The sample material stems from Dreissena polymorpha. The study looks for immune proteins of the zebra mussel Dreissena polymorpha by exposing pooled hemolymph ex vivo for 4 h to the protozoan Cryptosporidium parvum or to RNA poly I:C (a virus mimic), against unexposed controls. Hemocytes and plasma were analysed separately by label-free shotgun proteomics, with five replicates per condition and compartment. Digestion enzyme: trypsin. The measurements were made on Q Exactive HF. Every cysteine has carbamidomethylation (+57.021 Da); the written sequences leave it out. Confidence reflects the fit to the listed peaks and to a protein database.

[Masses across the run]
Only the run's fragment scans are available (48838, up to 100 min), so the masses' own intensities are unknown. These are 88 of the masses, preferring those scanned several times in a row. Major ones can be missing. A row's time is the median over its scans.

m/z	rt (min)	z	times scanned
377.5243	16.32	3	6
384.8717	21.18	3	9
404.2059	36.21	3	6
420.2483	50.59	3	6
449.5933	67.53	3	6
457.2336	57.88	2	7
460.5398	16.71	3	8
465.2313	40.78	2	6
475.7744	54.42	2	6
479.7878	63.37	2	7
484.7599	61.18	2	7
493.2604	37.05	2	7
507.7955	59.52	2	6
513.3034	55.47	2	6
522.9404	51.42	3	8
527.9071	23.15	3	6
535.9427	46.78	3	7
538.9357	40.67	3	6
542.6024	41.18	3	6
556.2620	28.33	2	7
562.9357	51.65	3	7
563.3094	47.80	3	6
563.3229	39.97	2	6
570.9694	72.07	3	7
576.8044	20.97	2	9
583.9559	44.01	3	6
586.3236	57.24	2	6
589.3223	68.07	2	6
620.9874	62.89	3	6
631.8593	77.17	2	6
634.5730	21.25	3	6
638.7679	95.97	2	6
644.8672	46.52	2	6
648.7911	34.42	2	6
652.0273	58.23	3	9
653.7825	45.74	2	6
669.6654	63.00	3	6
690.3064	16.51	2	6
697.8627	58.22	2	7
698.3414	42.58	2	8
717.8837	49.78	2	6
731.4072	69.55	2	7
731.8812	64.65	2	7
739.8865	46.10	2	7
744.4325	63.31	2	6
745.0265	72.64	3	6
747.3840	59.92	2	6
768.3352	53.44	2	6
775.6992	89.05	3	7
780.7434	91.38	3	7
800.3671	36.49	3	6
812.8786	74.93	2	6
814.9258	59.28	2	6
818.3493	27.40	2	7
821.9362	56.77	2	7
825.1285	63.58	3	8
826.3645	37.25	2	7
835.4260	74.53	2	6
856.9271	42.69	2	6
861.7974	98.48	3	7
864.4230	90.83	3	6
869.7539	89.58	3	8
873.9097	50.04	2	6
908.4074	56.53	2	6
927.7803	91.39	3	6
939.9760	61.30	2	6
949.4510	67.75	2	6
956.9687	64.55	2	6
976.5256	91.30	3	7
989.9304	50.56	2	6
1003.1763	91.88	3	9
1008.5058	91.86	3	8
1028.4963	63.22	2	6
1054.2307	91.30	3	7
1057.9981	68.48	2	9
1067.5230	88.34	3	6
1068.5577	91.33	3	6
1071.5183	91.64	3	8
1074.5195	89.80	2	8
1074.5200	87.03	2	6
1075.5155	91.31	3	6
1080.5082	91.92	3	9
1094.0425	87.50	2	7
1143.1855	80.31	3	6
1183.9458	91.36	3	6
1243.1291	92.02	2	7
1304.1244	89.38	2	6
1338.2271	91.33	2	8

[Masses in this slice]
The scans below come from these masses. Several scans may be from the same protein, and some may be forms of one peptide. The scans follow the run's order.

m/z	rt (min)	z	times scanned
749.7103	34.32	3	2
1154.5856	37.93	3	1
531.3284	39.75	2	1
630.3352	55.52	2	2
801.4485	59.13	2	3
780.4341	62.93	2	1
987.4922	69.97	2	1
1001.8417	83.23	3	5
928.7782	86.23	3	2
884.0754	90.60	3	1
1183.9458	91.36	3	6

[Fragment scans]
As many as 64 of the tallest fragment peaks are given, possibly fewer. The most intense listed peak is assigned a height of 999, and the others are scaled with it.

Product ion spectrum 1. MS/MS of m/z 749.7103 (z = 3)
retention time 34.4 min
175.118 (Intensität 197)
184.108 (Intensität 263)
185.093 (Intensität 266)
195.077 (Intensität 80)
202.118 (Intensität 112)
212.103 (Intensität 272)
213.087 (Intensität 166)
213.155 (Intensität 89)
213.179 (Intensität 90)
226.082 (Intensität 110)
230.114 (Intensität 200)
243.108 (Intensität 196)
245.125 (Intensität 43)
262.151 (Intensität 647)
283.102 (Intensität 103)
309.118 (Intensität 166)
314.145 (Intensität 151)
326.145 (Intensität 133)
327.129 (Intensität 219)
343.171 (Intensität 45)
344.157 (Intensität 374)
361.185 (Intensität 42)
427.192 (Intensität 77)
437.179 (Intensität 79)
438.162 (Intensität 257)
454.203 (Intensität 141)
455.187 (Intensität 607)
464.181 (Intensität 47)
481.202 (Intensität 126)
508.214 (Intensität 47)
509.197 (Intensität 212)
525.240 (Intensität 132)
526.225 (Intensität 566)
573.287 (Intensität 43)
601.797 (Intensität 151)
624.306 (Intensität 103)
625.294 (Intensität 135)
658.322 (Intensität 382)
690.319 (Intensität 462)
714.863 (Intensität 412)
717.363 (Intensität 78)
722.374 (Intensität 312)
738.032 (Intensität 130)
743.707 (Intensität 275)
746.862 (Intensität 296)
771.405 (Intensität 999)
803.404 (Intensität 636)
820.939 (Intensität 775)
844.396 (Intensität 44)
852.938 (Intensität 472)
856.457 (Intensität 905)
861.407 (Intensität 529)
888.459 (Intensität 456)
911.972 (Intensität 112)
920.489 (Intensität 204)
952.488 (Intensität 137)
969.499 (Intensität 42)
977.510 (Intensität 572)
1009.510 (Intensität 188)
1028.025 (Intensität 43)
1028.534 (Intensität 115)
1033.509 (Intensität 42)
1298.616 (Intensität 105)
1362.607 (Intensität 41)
Fragment annotation: {"175.118": "y1 +R", "262.151": "y2 +S", "861.407": "y8", "573.287": "y10++ +QR", "690.319": "y12++ +SM[+15.9949]", "746.862": "y13++ +I", "803.404": "y14++ +L", "852.938": "y15++ +V", "888.459": "y16++ +A", "952.488": "y17++ +Q", "1009.510": "y18++ +N", "230.114": "b2 +QT", "344.157": "b3 +N", "245.125": "y2-NH3", "1362.607": "y12-NH3", "658.322": "y12-CH4SO++", "714.863": "y13-CH4SO++", "771.405": "y14-CH4SO++", "820.939": "y15-CH4SO++", "856.457": "y16-CH4SO++", "920.489": "y17-CH4SO++", "977.510": "y18-CH4SO++", "212.103": "b2-H2O", "213.087": "b2-NH3", "326.145": "b3-H2O", "327.129": "b3-NH3", "454.203": "b4-H2O", "455.187": "b4-NH3", "525.240": "b5-H2O", "526.225": "b5-NH3", "624.306": "b6-H2O", "625.294": "b6-NH3", "202.118": "a2", "743.707": "precursor-H2O+++", "243.108": "internal-NQ", "314.145": "internal-NQA"}
Proposed sequence: QTNQAVLISM[+15.9949]QRPGSQTESR
Conf.: 99%

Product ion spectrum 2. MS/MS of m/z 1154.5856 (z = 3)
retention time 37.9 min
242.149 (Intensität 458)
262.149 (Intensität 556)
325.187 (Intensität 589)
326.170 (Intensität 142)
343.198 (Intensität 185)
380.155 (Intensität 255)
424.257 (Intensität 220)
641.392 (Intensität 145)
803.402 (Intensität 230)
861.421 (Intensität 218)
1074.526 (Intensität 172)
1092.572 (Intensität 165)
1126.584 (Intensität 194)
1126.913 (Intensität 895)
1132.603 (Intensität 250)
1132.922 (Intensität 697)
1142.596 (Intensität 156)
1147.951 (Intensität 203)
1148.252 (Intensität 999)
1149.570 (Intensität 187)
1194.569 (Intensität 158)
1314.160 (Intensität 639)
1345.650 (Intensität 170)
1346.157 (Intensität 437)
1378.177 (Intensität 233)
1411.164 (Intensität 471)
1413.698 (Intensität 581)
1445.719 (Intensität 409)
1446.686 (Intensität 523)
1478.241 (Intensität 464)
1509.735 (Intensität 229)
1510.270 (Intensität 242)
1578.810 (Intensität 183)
Fragment annotation: {"262.149": "y2 +SR", "861.421": "y8", "803.402": "y14++", "1345.650": "y24++", "1445.719": "y26++ +AE", "1509.735": "y27++ +K", "242.149": "b2 +QL", "343.198": "b3 +T", "641.392": "b6 +VKA", "1413.698": "y26-CH4SO++", "325.187": "b3-H2O", "326.170": "b3-NH3", "424.257": "b4-H2O", "1149.570": "b21-NH3++", "1148.252": "precursor-NH3+++", "1346.157": "y24++ isotope"}
Proposed sequence: QLTVKAEGEEKQTNQAVLISM[+15.9949]QRPGSQTESR isolated at M+2
Conf.: 60%
Lower-ranked matches: QLTVKAEGEEKQTNQAVLISMQRP[+15.9949]GSQTESR isolated at M+2, probability 20%; QLTVKAEGEEKQTN[+0.9840]QAVLISM[+15.9949]QRPGSQTESR isolated at M+1, probability 5%; none of these, probability 15%

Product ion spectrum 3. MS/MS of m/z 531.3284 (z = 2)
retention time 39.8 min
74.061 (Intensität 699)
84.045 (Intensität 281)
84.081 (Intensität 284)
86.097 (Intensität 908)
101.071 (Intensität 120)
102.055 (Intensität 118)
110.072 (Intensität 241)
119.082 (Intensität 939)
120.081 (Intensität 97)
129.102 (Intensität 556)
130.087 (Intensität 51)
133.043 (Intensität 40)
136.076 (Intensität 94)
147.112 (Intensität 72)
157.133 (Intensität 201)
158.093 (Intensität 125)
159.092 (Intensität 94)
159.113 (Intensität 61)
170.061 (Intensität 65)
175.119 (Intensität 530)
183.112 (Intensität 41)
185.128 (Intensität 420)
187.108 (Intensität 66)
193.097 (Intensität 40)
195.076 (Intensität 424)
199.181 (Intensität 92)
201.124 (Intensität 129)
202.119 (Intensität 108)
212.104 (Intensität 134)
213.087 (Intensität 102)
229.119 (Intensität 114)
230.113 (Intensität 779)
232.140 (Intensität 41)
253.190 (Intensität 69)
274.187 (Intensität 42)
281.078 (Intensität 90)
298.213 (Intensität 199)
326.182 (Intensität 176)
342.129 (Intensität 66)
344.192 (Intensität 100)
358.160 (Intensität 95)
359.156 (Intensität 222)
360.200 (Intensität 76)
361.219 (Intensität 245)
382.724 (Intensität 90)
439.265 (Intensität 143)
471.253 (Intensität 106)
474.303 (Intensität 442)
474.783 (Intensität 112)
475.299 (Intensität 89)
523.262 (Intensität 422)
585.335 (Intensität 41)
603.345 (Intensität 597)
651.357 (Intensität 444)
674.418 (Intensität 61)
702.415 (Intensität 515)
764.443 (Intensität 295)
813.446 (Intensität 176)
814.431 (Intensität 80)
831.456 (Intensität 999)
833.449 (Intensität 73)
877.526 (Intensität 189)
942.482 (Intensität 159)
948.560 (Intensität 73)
Fragment annotation: {"175.119": "y1 +R", "523.262": "y4 +GYQ", "651.357": "y5 +K", "326.182": "y5++", "764.443": "y6 +L", "382.724": "y6++", "877.526": "y7 +L", "439.265": "y7++", "948.560": "y8 +A", "474.783": "y8++", "185.128": "b2 +IA", "298.213": "b3 +L", "158.093": "y1-NH3", "157.133": "a2", "84.045": "imm(Q-NH3)", "84.081": "imm(K-NH3)", "86.097": "imm(L/I)", "101.071": "imm(Q)", "136.076": "imm(Y)"}
Proposed sequence: IALLKGYQR
Conf.: 99%

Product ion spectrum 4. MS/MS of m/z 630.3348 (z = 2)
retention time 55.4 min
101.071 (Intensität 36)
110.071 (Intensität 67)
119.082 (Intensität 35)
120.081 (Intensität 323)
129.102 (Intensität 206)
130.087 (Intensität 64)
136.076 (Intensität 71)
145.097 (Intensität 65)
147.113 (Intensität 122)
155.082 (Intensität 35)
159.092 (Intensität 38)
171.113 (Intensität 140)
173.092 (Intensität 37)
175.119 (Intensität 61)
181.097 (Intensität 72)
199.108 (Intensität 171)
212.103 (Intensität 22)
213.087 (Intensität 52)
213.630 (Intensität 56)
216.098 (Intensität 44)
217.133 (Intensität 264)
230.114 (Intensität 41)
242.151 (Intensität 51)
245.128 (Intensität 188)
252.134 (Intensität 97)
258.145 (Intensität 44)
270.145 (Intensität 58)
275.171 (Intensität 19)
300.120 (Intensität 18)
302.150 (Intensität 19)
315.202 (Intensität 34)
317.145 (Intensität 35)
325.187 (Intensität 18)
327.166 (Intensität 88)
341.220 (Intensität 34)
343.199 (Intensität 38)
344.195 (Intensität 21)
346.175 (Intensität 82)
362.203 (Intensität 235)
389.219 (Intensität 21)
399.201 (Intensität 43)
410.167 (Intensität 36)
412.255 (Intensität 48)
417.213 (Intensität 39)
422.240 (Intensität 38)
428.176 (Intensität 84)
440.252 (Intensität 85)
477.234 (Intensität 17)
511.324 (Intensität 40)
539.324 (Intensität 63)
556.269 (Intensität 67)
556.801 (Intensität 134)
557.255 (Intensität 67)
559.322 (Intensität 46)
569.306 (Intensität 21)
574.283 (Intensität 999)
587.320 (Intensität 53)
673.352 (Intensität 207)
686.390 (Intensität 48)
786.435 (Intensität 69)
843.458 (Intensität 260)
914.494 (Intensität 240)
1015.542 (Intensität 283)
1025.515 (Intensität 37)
Fragment annotation: {"147.113": "y1 +K", "275.171": "y2 +Q", "362.203": "y3 +S", "477.234": "y4 +D", "574.283": "y5 +P", "673.352": "y6 +V", "786.435": "y7 +L", "843.458": "y8 +G", "914.494": "y9 +A", "1015.542": "y10 +T", "556.801": "y11++ +P", "245.128": "b2 +FP", "346.175": "b3 +T", "417.213": "b4 +A", "587.320": "b6 +GL", "686.390": "b7 +V", "129.102": "y1-H2O", "130.087": "y1-NH3", "258.145": "y2-NH3", "344.195": "y3-H2O", "556.269": "y5-H2O", "557.255": "y5-NH3", "399.201": "b4-H2O", "569.306": "b6-H2O", "217.133": "a2", "389.219": "a4", "559.322": "a6", "145.097": "internal-TA-CO", "155.082": "internal-TA-H2O", "171.113": "internal-GL", "173.092": "internal-TA", "181.097": "internal-PT-H2O", "199.108": "internal-PT", "212.103": "internal-TAG-H2O", "213.087": "internal-PD", "216.098": "internal-SQ", "230.114": "internal-TAG", "242.151": "internal-AGL", "252.134": "internal-PTA-H2O", "270.145": "internal-PTA", "300.120": "internal-PDS", "327.166": "internal-PTAG", "341.220": "internal-AGLV", "343.199": "internal-TAGL", "428.176": "internal-PDSQ", "440.252": "internal-PTAGL", "101.071": "imm(Q)", "120.081": "imm(F)"}
Proposed sequence: FPTAGLVPDSQK
Conf.: 99%

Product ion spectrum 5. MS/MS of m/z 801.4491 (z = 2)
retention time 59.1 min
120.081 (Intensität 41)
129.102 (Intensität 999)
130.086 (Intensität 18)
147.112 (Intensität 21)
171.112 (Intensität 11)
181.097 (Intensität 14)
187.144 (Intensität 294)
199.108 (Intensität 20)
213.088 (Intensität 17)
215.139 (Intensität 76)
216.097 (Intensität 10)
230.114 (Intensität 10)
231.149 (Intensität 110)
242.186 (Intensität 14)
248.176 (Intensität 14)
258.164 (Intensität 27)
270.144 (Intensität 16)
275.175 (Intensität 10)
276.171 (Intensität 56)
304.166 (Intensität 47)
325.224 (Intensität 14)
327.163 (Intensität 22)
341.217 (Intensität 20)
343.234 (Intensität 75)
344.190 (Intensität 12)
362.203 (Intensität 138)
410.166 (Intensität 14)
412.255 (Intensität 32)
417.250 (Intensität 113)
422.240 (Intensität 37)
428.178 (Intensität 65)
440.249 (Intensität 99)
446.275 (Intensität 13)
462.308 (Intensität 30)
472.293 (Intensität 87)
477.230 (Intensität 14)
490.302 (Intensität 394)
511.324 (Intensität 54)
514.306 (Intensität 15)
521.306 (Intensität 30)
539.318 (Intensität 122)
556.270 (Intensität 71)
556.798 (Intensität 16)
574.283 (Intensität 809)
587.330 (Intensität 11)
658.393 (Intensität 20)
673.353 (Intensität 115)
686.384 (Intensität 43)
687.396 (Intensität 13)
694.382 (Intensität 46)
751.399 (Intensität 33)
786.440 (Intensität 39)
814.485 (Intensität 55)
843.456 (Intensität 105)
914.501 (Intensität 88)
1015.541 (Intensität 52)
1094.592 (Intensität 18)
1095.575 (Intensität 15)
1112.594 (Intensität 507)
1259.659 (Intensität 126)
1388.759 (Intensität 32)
Against scan 4, this peptide measures about 342.23 Da heavier. Shared peaks include scan 4's y4, y5, y6, y7, y8, y9, y10 and y11++.
Fragment annotation: {"147.112": "y1 +K", "362.203": "y3 +SQ", "477.230": "y4 +D", "574.283": "y5 +P", "673.353": "y6 +V", "786.440": "y7 +L", "843.456": "y8 +G", "914.501": "y9 +A", "1015.541": "y10 +T", "1112.594": "y11 +P", "556.798": "y11++", "1259.659": "y12 +F", "694.382": "y13++ +K", "215.139": "b2 +TI", "343.234": "b3 +K", "490.302": "b4 +F", "129.102": "y1-H2O", "130.086": "y1-NH3", "344.190": "y3-H2O", "556.270": "y5-H2O", "1094.592": "y11-H2O", "1095.575": "y11-NH3", "325.224": "b3-H2O", "472.293": "b4-H2O", "187.144": "a2", "462.308": "a4", "171.112": "internal-GL", "181.097": "internal-PT-H2O", "199.108": "internal-PT", "213.088": "internal-PD", "216.097": "internal-SQ", "230.114": "internal-TAG", "242.186": "internal-IK", "248.176": "internal-KF-CO", "270.144": "internal-PTA", "276.171": "internal-KF", "327.163": "internal-PTAG", "341.217": "internal-AGLV", "428.178": "internal-PDSQ", "440.249": "internal-PTAGL", "539.318": "internal-PTAGLV", "120.081": "imm(F)"}
Proposed sequence: TIKFPTAGLVPDSQK
Conf.: 99%

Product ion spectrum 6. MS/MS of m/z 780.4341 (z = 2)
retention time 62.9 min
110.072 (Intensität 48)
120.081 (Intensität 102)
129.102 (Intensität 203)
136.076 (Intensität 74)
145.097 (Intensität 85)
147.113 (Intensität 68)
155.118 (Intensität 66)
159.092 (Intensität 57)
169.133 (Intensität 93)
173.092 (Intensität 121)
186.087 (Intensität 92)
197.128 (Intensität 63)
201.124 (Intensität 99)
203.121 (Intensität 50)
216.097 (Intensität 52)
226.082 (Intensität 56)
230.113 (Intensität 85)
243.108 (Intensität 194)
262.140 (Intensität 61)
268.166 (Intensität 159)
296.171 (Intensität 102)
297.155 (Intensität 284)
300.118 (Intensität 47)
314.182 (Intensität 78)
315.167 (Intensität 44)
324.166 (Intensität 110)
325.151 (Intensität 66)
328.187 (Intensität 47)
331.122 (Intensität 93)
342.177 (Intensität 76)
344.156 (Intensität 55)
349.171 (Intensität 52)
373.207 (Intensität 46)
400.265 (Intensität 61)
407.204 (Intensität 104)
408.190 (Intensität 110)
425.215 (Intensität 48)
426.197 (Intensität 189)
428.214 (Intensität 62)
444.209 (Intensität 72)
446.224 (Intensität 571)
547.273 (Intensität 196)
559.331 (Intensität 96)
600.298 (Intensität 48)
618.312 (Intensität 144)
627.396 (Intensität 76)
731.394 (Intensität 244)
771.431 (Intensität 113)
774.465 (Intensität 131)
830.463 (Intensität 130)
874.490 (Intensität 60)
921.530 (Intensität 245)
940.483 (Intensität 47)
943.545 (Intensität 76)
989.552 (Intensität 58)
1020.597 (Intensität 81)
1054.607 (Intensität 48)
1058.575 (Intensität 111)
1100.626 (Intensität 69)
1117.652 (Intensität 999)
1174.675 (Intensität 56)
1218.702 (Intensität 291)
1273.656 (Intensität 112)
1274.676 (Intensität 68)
Fragment annotation: {"147.113": "y1 +K", "400.265": "y3 +RP", "627.396": "y5 +NI", "774.465": "y6 +F", "921.530": "y7 +F", "1020.597": "y8 +V", "1117.652": "y9 +P", "559.331": "y9++", "1218.702": "y10 +T", "186.087": "b2 +QG", "243.108": "b3 +G", "342.177": "b4 +V", "129.102": "y1-H2O", "1100.626": "y9-NH3", "226.082": "b3-NH3", "324.166": "b4-H2O", "325.151": "b4-NH3", "425.215": "b5-H2O", "426.197": "b5-NH3", "314.182": "a4", "771.431": "precursor-H2O++", "169.133": "internal-PV-CO", "197.128": "internal-PV", "201.124": "internal-VT", "315.167": "internal-GGVT", "120.081": "imm(F)"}
Proposed sequence: QGGVTPVFFNIRPK
Conf.: 90%
Another precursor seems to contribute: ATISQDLVLATPSDK/2 at m/z 779.92, with b2 173.092, y2 262.140, y3 349.171, b4 373.207, y4 446.224, y5 547.273, y6 618.312, y7 731.394, y8 830.463, y9 943.545, y10 1058.575, y12 1273.656

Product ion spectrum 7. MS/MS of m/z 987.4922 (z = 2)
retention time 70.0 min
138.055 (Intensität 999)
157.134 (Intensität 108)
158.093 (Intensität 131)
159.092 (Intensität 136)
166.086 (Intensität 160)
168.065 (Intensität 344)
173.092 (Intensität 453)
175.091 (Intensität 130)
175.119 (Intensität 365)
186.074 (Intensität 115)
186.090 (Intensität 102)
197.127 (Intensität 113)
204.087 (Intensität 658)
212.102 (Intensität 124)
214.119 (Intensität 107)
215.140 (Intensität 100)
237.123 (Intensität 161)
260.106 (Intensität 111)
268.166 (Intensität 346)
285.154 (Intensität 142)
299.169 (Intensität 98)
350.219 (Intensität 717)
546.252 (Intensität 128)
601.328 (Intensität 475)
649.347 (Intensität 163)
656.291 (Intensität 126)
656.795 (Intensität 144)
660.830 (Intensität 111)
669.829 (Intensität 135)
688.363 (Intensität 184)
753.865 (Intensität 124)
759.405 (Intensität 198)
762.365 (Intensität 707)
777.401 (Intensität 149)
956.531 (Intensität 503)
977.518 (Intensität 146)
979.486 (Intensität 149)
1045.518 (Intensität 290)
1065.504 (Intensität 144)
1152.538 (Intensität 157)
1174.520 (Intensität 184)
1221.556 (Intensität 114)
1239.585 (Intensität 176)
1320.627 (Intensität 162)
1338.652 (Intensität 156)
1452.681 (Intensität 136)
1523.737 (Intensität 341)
Fragment annotation: {"166.086": "y1 +F", "237.123": "y2 +A", "350.219": "b3 +VIH", "649.347": "b6 +PAM", "777.401": "b7 +Q", "1065.504": "b11", "1152.538": "b12 +S", "1239.585": "b13 +S", "1338.652": "b14 +V", "669.829": "b14++", "1452.681": "b15 +N", "1523.737": "b16 +A", "762.365": "b16++", "979.486": "y10-NH3", "759.405": "b7-H2O", "1221.556": "b13-H2O", "1320.627": "b14-H2O", "660.830": "b14-H2O++", "753.865": "b16-NH3++", "285.154": "internal-VNA", "299.169": "internal-NAL"}
Proposed sequence: VIHPAMQGGSSSSVNALTAF
Conf.: 99%

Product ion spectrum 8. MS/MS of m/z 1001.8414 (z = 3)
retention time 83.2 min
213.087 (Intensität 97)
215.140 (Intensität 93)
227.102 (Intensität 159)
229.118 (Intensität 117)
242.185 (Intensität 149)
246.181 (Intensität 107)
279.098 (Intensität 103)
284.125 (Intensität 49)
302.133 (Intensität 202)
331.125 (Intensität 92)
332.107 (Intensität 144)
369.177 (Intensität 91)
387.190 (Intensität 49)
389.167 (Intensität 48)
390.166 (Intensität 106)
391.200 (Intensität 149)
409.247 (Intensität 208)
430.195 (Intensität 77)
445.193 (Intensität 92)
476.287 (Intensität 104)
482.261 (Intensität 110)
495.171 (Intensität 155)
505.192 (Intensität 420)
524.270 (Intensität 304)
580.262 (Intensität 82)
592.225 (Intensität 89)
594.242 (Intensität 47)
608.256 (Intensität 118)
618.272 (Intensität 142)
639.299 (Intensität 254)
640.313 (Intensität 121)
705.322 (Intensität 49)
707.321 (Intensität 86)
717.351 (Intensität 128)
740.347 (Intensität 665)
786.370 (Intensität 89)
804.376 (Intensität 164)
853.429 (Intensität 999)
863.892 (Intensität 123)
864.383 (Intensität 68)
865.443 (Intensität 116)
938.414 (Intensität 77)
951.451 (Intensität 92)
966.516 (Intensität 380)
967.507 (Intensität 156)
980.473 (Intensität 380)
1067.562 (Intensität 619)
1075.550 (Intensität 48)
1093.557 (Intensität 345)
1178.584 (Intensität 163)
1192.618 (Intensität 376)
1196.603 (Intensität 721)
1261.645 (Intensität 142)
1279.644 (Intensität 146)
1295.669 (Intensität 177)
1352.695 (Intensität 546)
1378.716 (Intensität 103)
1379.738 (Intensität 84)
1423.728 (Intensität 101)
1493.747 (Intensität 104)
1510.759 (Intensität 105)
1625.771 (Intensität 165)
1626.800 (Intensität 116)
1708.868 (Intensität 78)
Fragment annotation: {"246.181": "y2 +VK", "409.247": "y3 +Y", "524.270": "y4 +D", "639.299": "y5 +D", "740.347": "y6 +T", "853.429": "y7 +I", "966.516": "y8 +I", "1067.562": "y9 +T", "1196.603": "y10 +E", "1295.669": "y11 +V", "1352.695": "y12 +G", "1423.728": "y13 +A", "1510.759": "y14 +S", "1625.771": "y15 +D", "242.185": "b2 +LK", "476.287": "b4 +FS", "865.443": "b7 +PEY", "980.473": "b8 +D", "1093.557": "b9 +I", "1192.618": "b10 +V", "1279.644": "b11 +S", "1378.716": "b12 +V", "1493.747": "b13 +D", "1178.584": "y10-H2O", "1075.550": "b9-H2O", "1261.645": "b11-H2O", "215.140": "internal-TI", "227.102": "internal-PE", "229.118": "internal-DI", "279.098": "internal-YD", "284.125": "internal-SVD-H2O", "302.133": "internal-SVD", "331.125": "internal-DSAG", "332.107": "internal-TDD", "387.190": "internal-GVET", "389.167": "internal-SVDS", "390.166": "internal-PEY", "445.193": "internal-ITDD", "495.171": "internal-TDDY", "505.192": "internal-PEYD", "618.272": "internal-PEYDI"}
Proposed sequence: LKFSPEYDIVSVDSAGVETIITDDYVK
Conf.: 99%

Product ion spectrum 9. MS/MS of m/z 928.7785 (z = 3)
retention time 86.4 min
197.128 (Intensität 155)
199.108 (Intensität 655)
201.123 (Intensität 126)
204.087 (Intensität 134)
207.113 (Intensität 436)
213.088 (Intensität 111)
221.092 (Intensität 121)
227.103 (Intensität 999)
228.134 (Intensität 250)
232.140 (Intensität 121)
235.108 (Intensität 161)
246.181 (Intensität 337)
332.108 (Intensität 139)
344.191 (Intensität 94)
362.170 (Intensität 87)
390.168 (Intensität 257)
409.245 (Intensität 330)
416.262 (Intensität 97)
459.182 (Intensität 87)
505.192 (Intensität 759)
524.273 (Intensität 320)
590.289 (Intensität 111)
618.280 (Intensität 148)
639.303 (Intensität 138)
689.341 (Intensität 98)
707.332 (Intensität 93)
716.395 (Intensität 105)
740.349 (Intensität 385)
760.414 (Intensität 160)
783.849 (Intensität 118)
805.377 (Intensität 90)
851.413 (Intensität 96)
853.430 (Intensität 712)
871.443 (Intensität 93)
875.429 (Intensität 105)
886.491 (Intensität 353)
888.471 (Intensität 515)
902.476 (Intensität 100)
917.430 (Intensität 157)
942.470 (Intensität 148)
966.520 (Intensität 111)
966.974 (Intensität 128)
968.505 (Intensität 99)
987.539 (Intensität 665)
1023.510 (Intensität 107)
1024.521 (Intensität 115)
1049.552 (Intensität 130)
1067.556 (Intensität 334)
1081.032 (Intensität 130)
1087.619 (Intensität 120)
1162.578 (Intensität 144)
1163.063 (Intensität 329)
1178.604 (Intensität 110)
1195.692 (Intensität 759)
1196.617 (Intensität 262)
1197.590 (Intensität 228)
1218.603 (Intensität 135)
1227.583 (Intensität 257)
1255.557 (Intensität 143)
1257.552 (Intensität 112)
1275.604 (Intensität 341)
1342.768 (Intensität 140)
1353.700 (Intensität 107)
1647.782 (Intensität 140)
Compared with scan 8, this peptide measures about 219.19 Da lighter. The peaks in common include that scan's y3, y4, y5, y6, y7, y8, y9 and y10.
Fragment annotation: {"246.181": "y2 +VK", "409.245": "y3 +Y", "524.273": "y4 +D", "639.303": "y5 +D", "740.349": "y6 +T", "853.430": "y7 +I", "966.520": "y8 +I", "1067.556": "y9 +T", "1196.617": "y10 +E", "1647.782": "y15", "917.430": "y17++ +SV", "966.974": "y18++ +V", "1023.510": "y19++ +I", "1081.032": "y20++ +D", "1162.578": "y21++ +Y", "1275.604": "y23++ +PE", "235.108": "b2 +FS", "362.170": "y6-NH3++", "1049.552": "y9-H2O", "1178.604": "y10-H2O", "590.289": "y10-NH3++", "207.113": "a2", "228.134": "internal-AGV", "332.108": "internal-TDD", "390.168": "internal-PEY", "505.192": "internal-PEYD", "618.280": "internal-PEYDI"}
Proposed sequence: FSPEYDIVSVDSAGVETIITDDYVK with a sodium ion in place of a proton (+21.982 Da); the site is not settled
Conf.: 90%

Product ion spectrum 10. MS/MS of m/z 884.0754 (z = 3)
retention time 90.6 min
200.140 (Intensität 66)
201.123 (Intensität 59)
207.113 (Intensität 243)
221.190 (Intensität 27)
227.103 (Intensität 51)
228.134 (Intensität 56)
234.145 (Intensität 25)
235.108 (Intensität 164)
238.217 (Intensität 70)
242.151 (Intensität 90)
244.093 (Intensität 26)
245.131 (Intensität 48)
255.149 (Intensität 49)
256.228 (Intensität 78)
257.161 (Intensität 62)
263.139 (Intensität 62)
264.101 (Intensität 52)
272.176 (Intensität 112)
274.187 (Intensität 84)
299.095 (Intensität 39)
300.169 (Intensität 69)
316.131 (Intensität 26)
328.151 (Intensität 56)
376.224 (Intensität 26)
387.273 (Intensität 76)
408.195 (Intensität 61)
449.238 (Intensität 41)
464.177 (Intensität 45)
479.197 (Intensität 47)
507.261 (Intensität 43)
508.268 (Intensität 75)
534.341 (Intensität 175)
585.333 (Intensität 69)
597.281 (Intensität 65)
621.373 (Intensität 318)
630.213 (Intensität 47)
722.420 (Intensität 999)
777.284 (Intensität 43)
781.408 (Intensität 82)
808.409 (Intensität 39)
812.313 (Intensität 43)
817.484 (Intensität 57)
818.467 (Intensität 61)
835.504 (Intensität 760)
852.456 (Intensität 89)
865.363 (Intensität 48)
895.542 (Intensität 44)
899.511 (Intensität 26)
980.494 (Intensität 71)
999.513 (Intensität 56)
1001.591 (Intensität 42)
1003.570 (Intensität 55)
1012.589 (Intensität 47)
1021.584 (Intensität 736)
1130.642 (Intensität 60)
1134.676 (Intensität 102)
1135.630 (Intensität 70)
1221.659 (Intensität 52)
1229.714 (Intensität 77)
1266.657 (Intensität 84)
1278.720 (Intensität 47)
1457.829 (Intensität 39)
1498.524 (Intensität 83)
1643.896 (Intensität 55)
Fragment annotation: {"274.187": "y2 +VR", "387.273": "y3 +I", "534.341": "y4 +F", "621.373": "y5 +S", "722.420": "y6 +T", "835.504": "y7 +L", "1021.584": "y8 +W", "1134.676": "y9 +L", "1278.720": "y11 +GS", "464.177": "b5", "257.161": "y2-NH3", "1003.570": "y8-H2O", "299.095": "b4-H2O", "1498.524": "b16-H2O", "201.123": "internal-SL", "207.113": "internal-SF-CO", "235.108": "internal-SF", "244.093": "internal-GDA", "272.176": "internal-LW-CO", "300.169": "internal-LW", "449.238": "internal-LTSF"}
Proposed sequence: GDGSFSNFGDADDSGSLWLTSFIVR
Conf.: 90%

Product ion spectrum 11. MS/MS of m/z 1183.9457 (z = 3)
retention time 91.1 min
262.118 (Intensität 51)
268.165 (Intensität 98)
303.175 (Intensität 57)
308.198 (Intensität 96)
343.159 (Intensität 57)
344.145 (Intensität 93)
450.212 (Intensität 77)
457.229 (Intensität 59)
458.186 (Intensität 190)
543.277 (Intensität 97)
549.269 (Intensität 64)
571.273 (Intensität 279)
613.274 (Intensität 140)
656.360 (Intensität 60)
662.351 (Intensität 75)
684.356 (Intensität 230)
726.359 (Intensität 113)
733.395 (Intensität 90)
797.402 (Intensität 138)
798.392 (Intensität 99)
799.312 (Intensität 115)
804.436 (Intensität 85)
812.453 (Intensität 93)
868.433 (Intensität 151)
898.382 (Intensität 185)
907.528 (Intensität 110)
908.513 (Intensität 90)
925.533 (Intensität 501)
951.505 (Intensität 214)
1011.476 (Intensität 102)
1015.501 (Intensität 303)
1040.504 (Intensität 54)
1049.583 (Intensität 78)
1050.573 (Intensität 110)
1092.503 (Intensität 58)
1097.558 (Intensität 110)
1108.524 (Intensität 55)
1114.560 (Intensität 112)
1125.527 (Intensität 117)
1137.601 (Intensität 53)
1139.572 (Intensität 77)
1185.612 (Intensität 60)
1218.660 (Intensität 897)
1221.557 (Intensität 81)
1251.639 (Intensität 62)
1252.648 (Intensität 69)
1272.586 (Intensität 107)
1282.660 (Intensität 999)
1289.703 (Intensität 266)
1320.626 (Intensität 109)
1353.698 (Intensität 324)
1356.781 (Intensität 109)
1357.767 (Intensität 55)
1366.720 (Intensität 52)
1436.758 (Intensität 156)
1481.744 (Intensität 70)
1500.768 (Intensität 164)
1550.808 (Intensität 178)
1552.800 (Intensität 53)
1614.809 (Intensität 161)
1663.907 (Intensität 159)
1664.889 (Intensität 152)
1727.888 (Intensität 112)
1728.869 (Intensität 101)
Fragment annotation: {"303.175": "y2 +QR", "450.212": "y3 +M[+15.9949]", "613.274": "y4 +Y", "726.359": "y5 +L", "797.402": "y6 +A", "868.433": "y7 +A", "1015.501": "y8 +F", "1114.560": "y9 +V", "1185.612": "y10 +A", "1282.660": "y11 +P", "1353.698": "y12 +A", "1500.768": "y13 +F", "1614.809": "y14 +N", "1727.888": "y15 +L", "343.159": "b3 +NID", "458.186": "b4 +D", "571.273": "b5 +L", "684.356": "b6 +I", "812.453": "b7 +K", "925.533": "b8 +I", "1137.601": "b10 +PD", "1481.744": "b14", "1550.808": "b29++", "733.395": "y6-CH4SO", "804.436": "y7-CH4SO", "951.505": "y8-CH4SO", "1050.573": "y9-CH4SO", "1097.558": "y9-NH3", "549.269": "y9-NH3++", "1218.660": "y11-CH4SO", "1289.703": "y12-CH4SO", "1436.758": "y13-CH4SO", "907.528": "b8-H2O", "908.513": "b8-NH3", "543.277": "a5", "656.360": "a6", "262.118": "internal-NF", "268.165": "internal-PAV", "344.145": "internal-IDD", "457.229": "internal-IDDL"}
Proposed sequence: NIDDLIKIPDGTGEQNVLNFAPAVFAALYM[+15.9949]QR
Conf.: 99%

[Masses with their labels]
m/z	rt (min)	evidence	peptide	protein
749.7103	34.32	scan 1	QTNQAVLISM[+15.9949]QRPGSQTESR	Uncharacterized protein (A0A9D4K9F4)
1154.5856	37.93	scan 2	QLTVKAEGEEKQTNQAVLISM[+15.9949]QRPGSQTESR isolated at M+2 (modification uncertain)	Uncharacterized protein (A0A9D4K9F4)
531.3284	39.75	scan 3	IALLKGYQR	Uncharacterized protein (A0A9D4K9F4)
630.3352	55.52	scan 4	FPTAGLVPDSQK	Uncharacterized protein (A0A9D4K9F4)
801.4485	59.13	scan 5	TIKFPTAGLVPDSQK	Uncharacterized protein (A0A9D4K9F4)
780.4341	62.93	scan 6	QGGVTPVFFNIRPK	Uncharacterized protein (A0A9D4K9F4)
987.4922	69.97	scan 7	VIHPAMQGGSSSSVNALTAF	Uncharacterized protein (A0A9D4K9F4)
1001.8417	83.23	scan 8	LKFSPEYDIVSVDSAGVETIITDDYVK	Uncharacterized protein (A0A9D4K9F4)
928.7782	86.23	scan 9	FSPEYDIVSVDSAGVETIITDDYVK with a sodium ion in place of a proton (+21.982 Da); the site is not settled	Uncharacterized protein (A0A9D4K9F4)
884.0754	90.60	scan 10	GDGSFSNFGDADDSGSLWLTSFIVR	Uncharacterized protein (A0A9D4K9F4)
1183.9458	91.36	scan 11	NIDDLIKIPDGTGEQNVLNFAPAVFAALYM[+15.9949]QR	Uncharacterized protein (A0A9D4K9F4)

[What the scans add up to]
- Scans 1, 2, 3, 4, 5, 6, 7, 8, 9, 10 and 11: 11 peptides of Uncharacterized protein (DPMN_108715, A0A9D4K9F4). These scans cover residues 849-875, 881-894, 920-965, 981-1012, 1028-1036, 1043-1067 and 1092-1111 of its 1146 residues.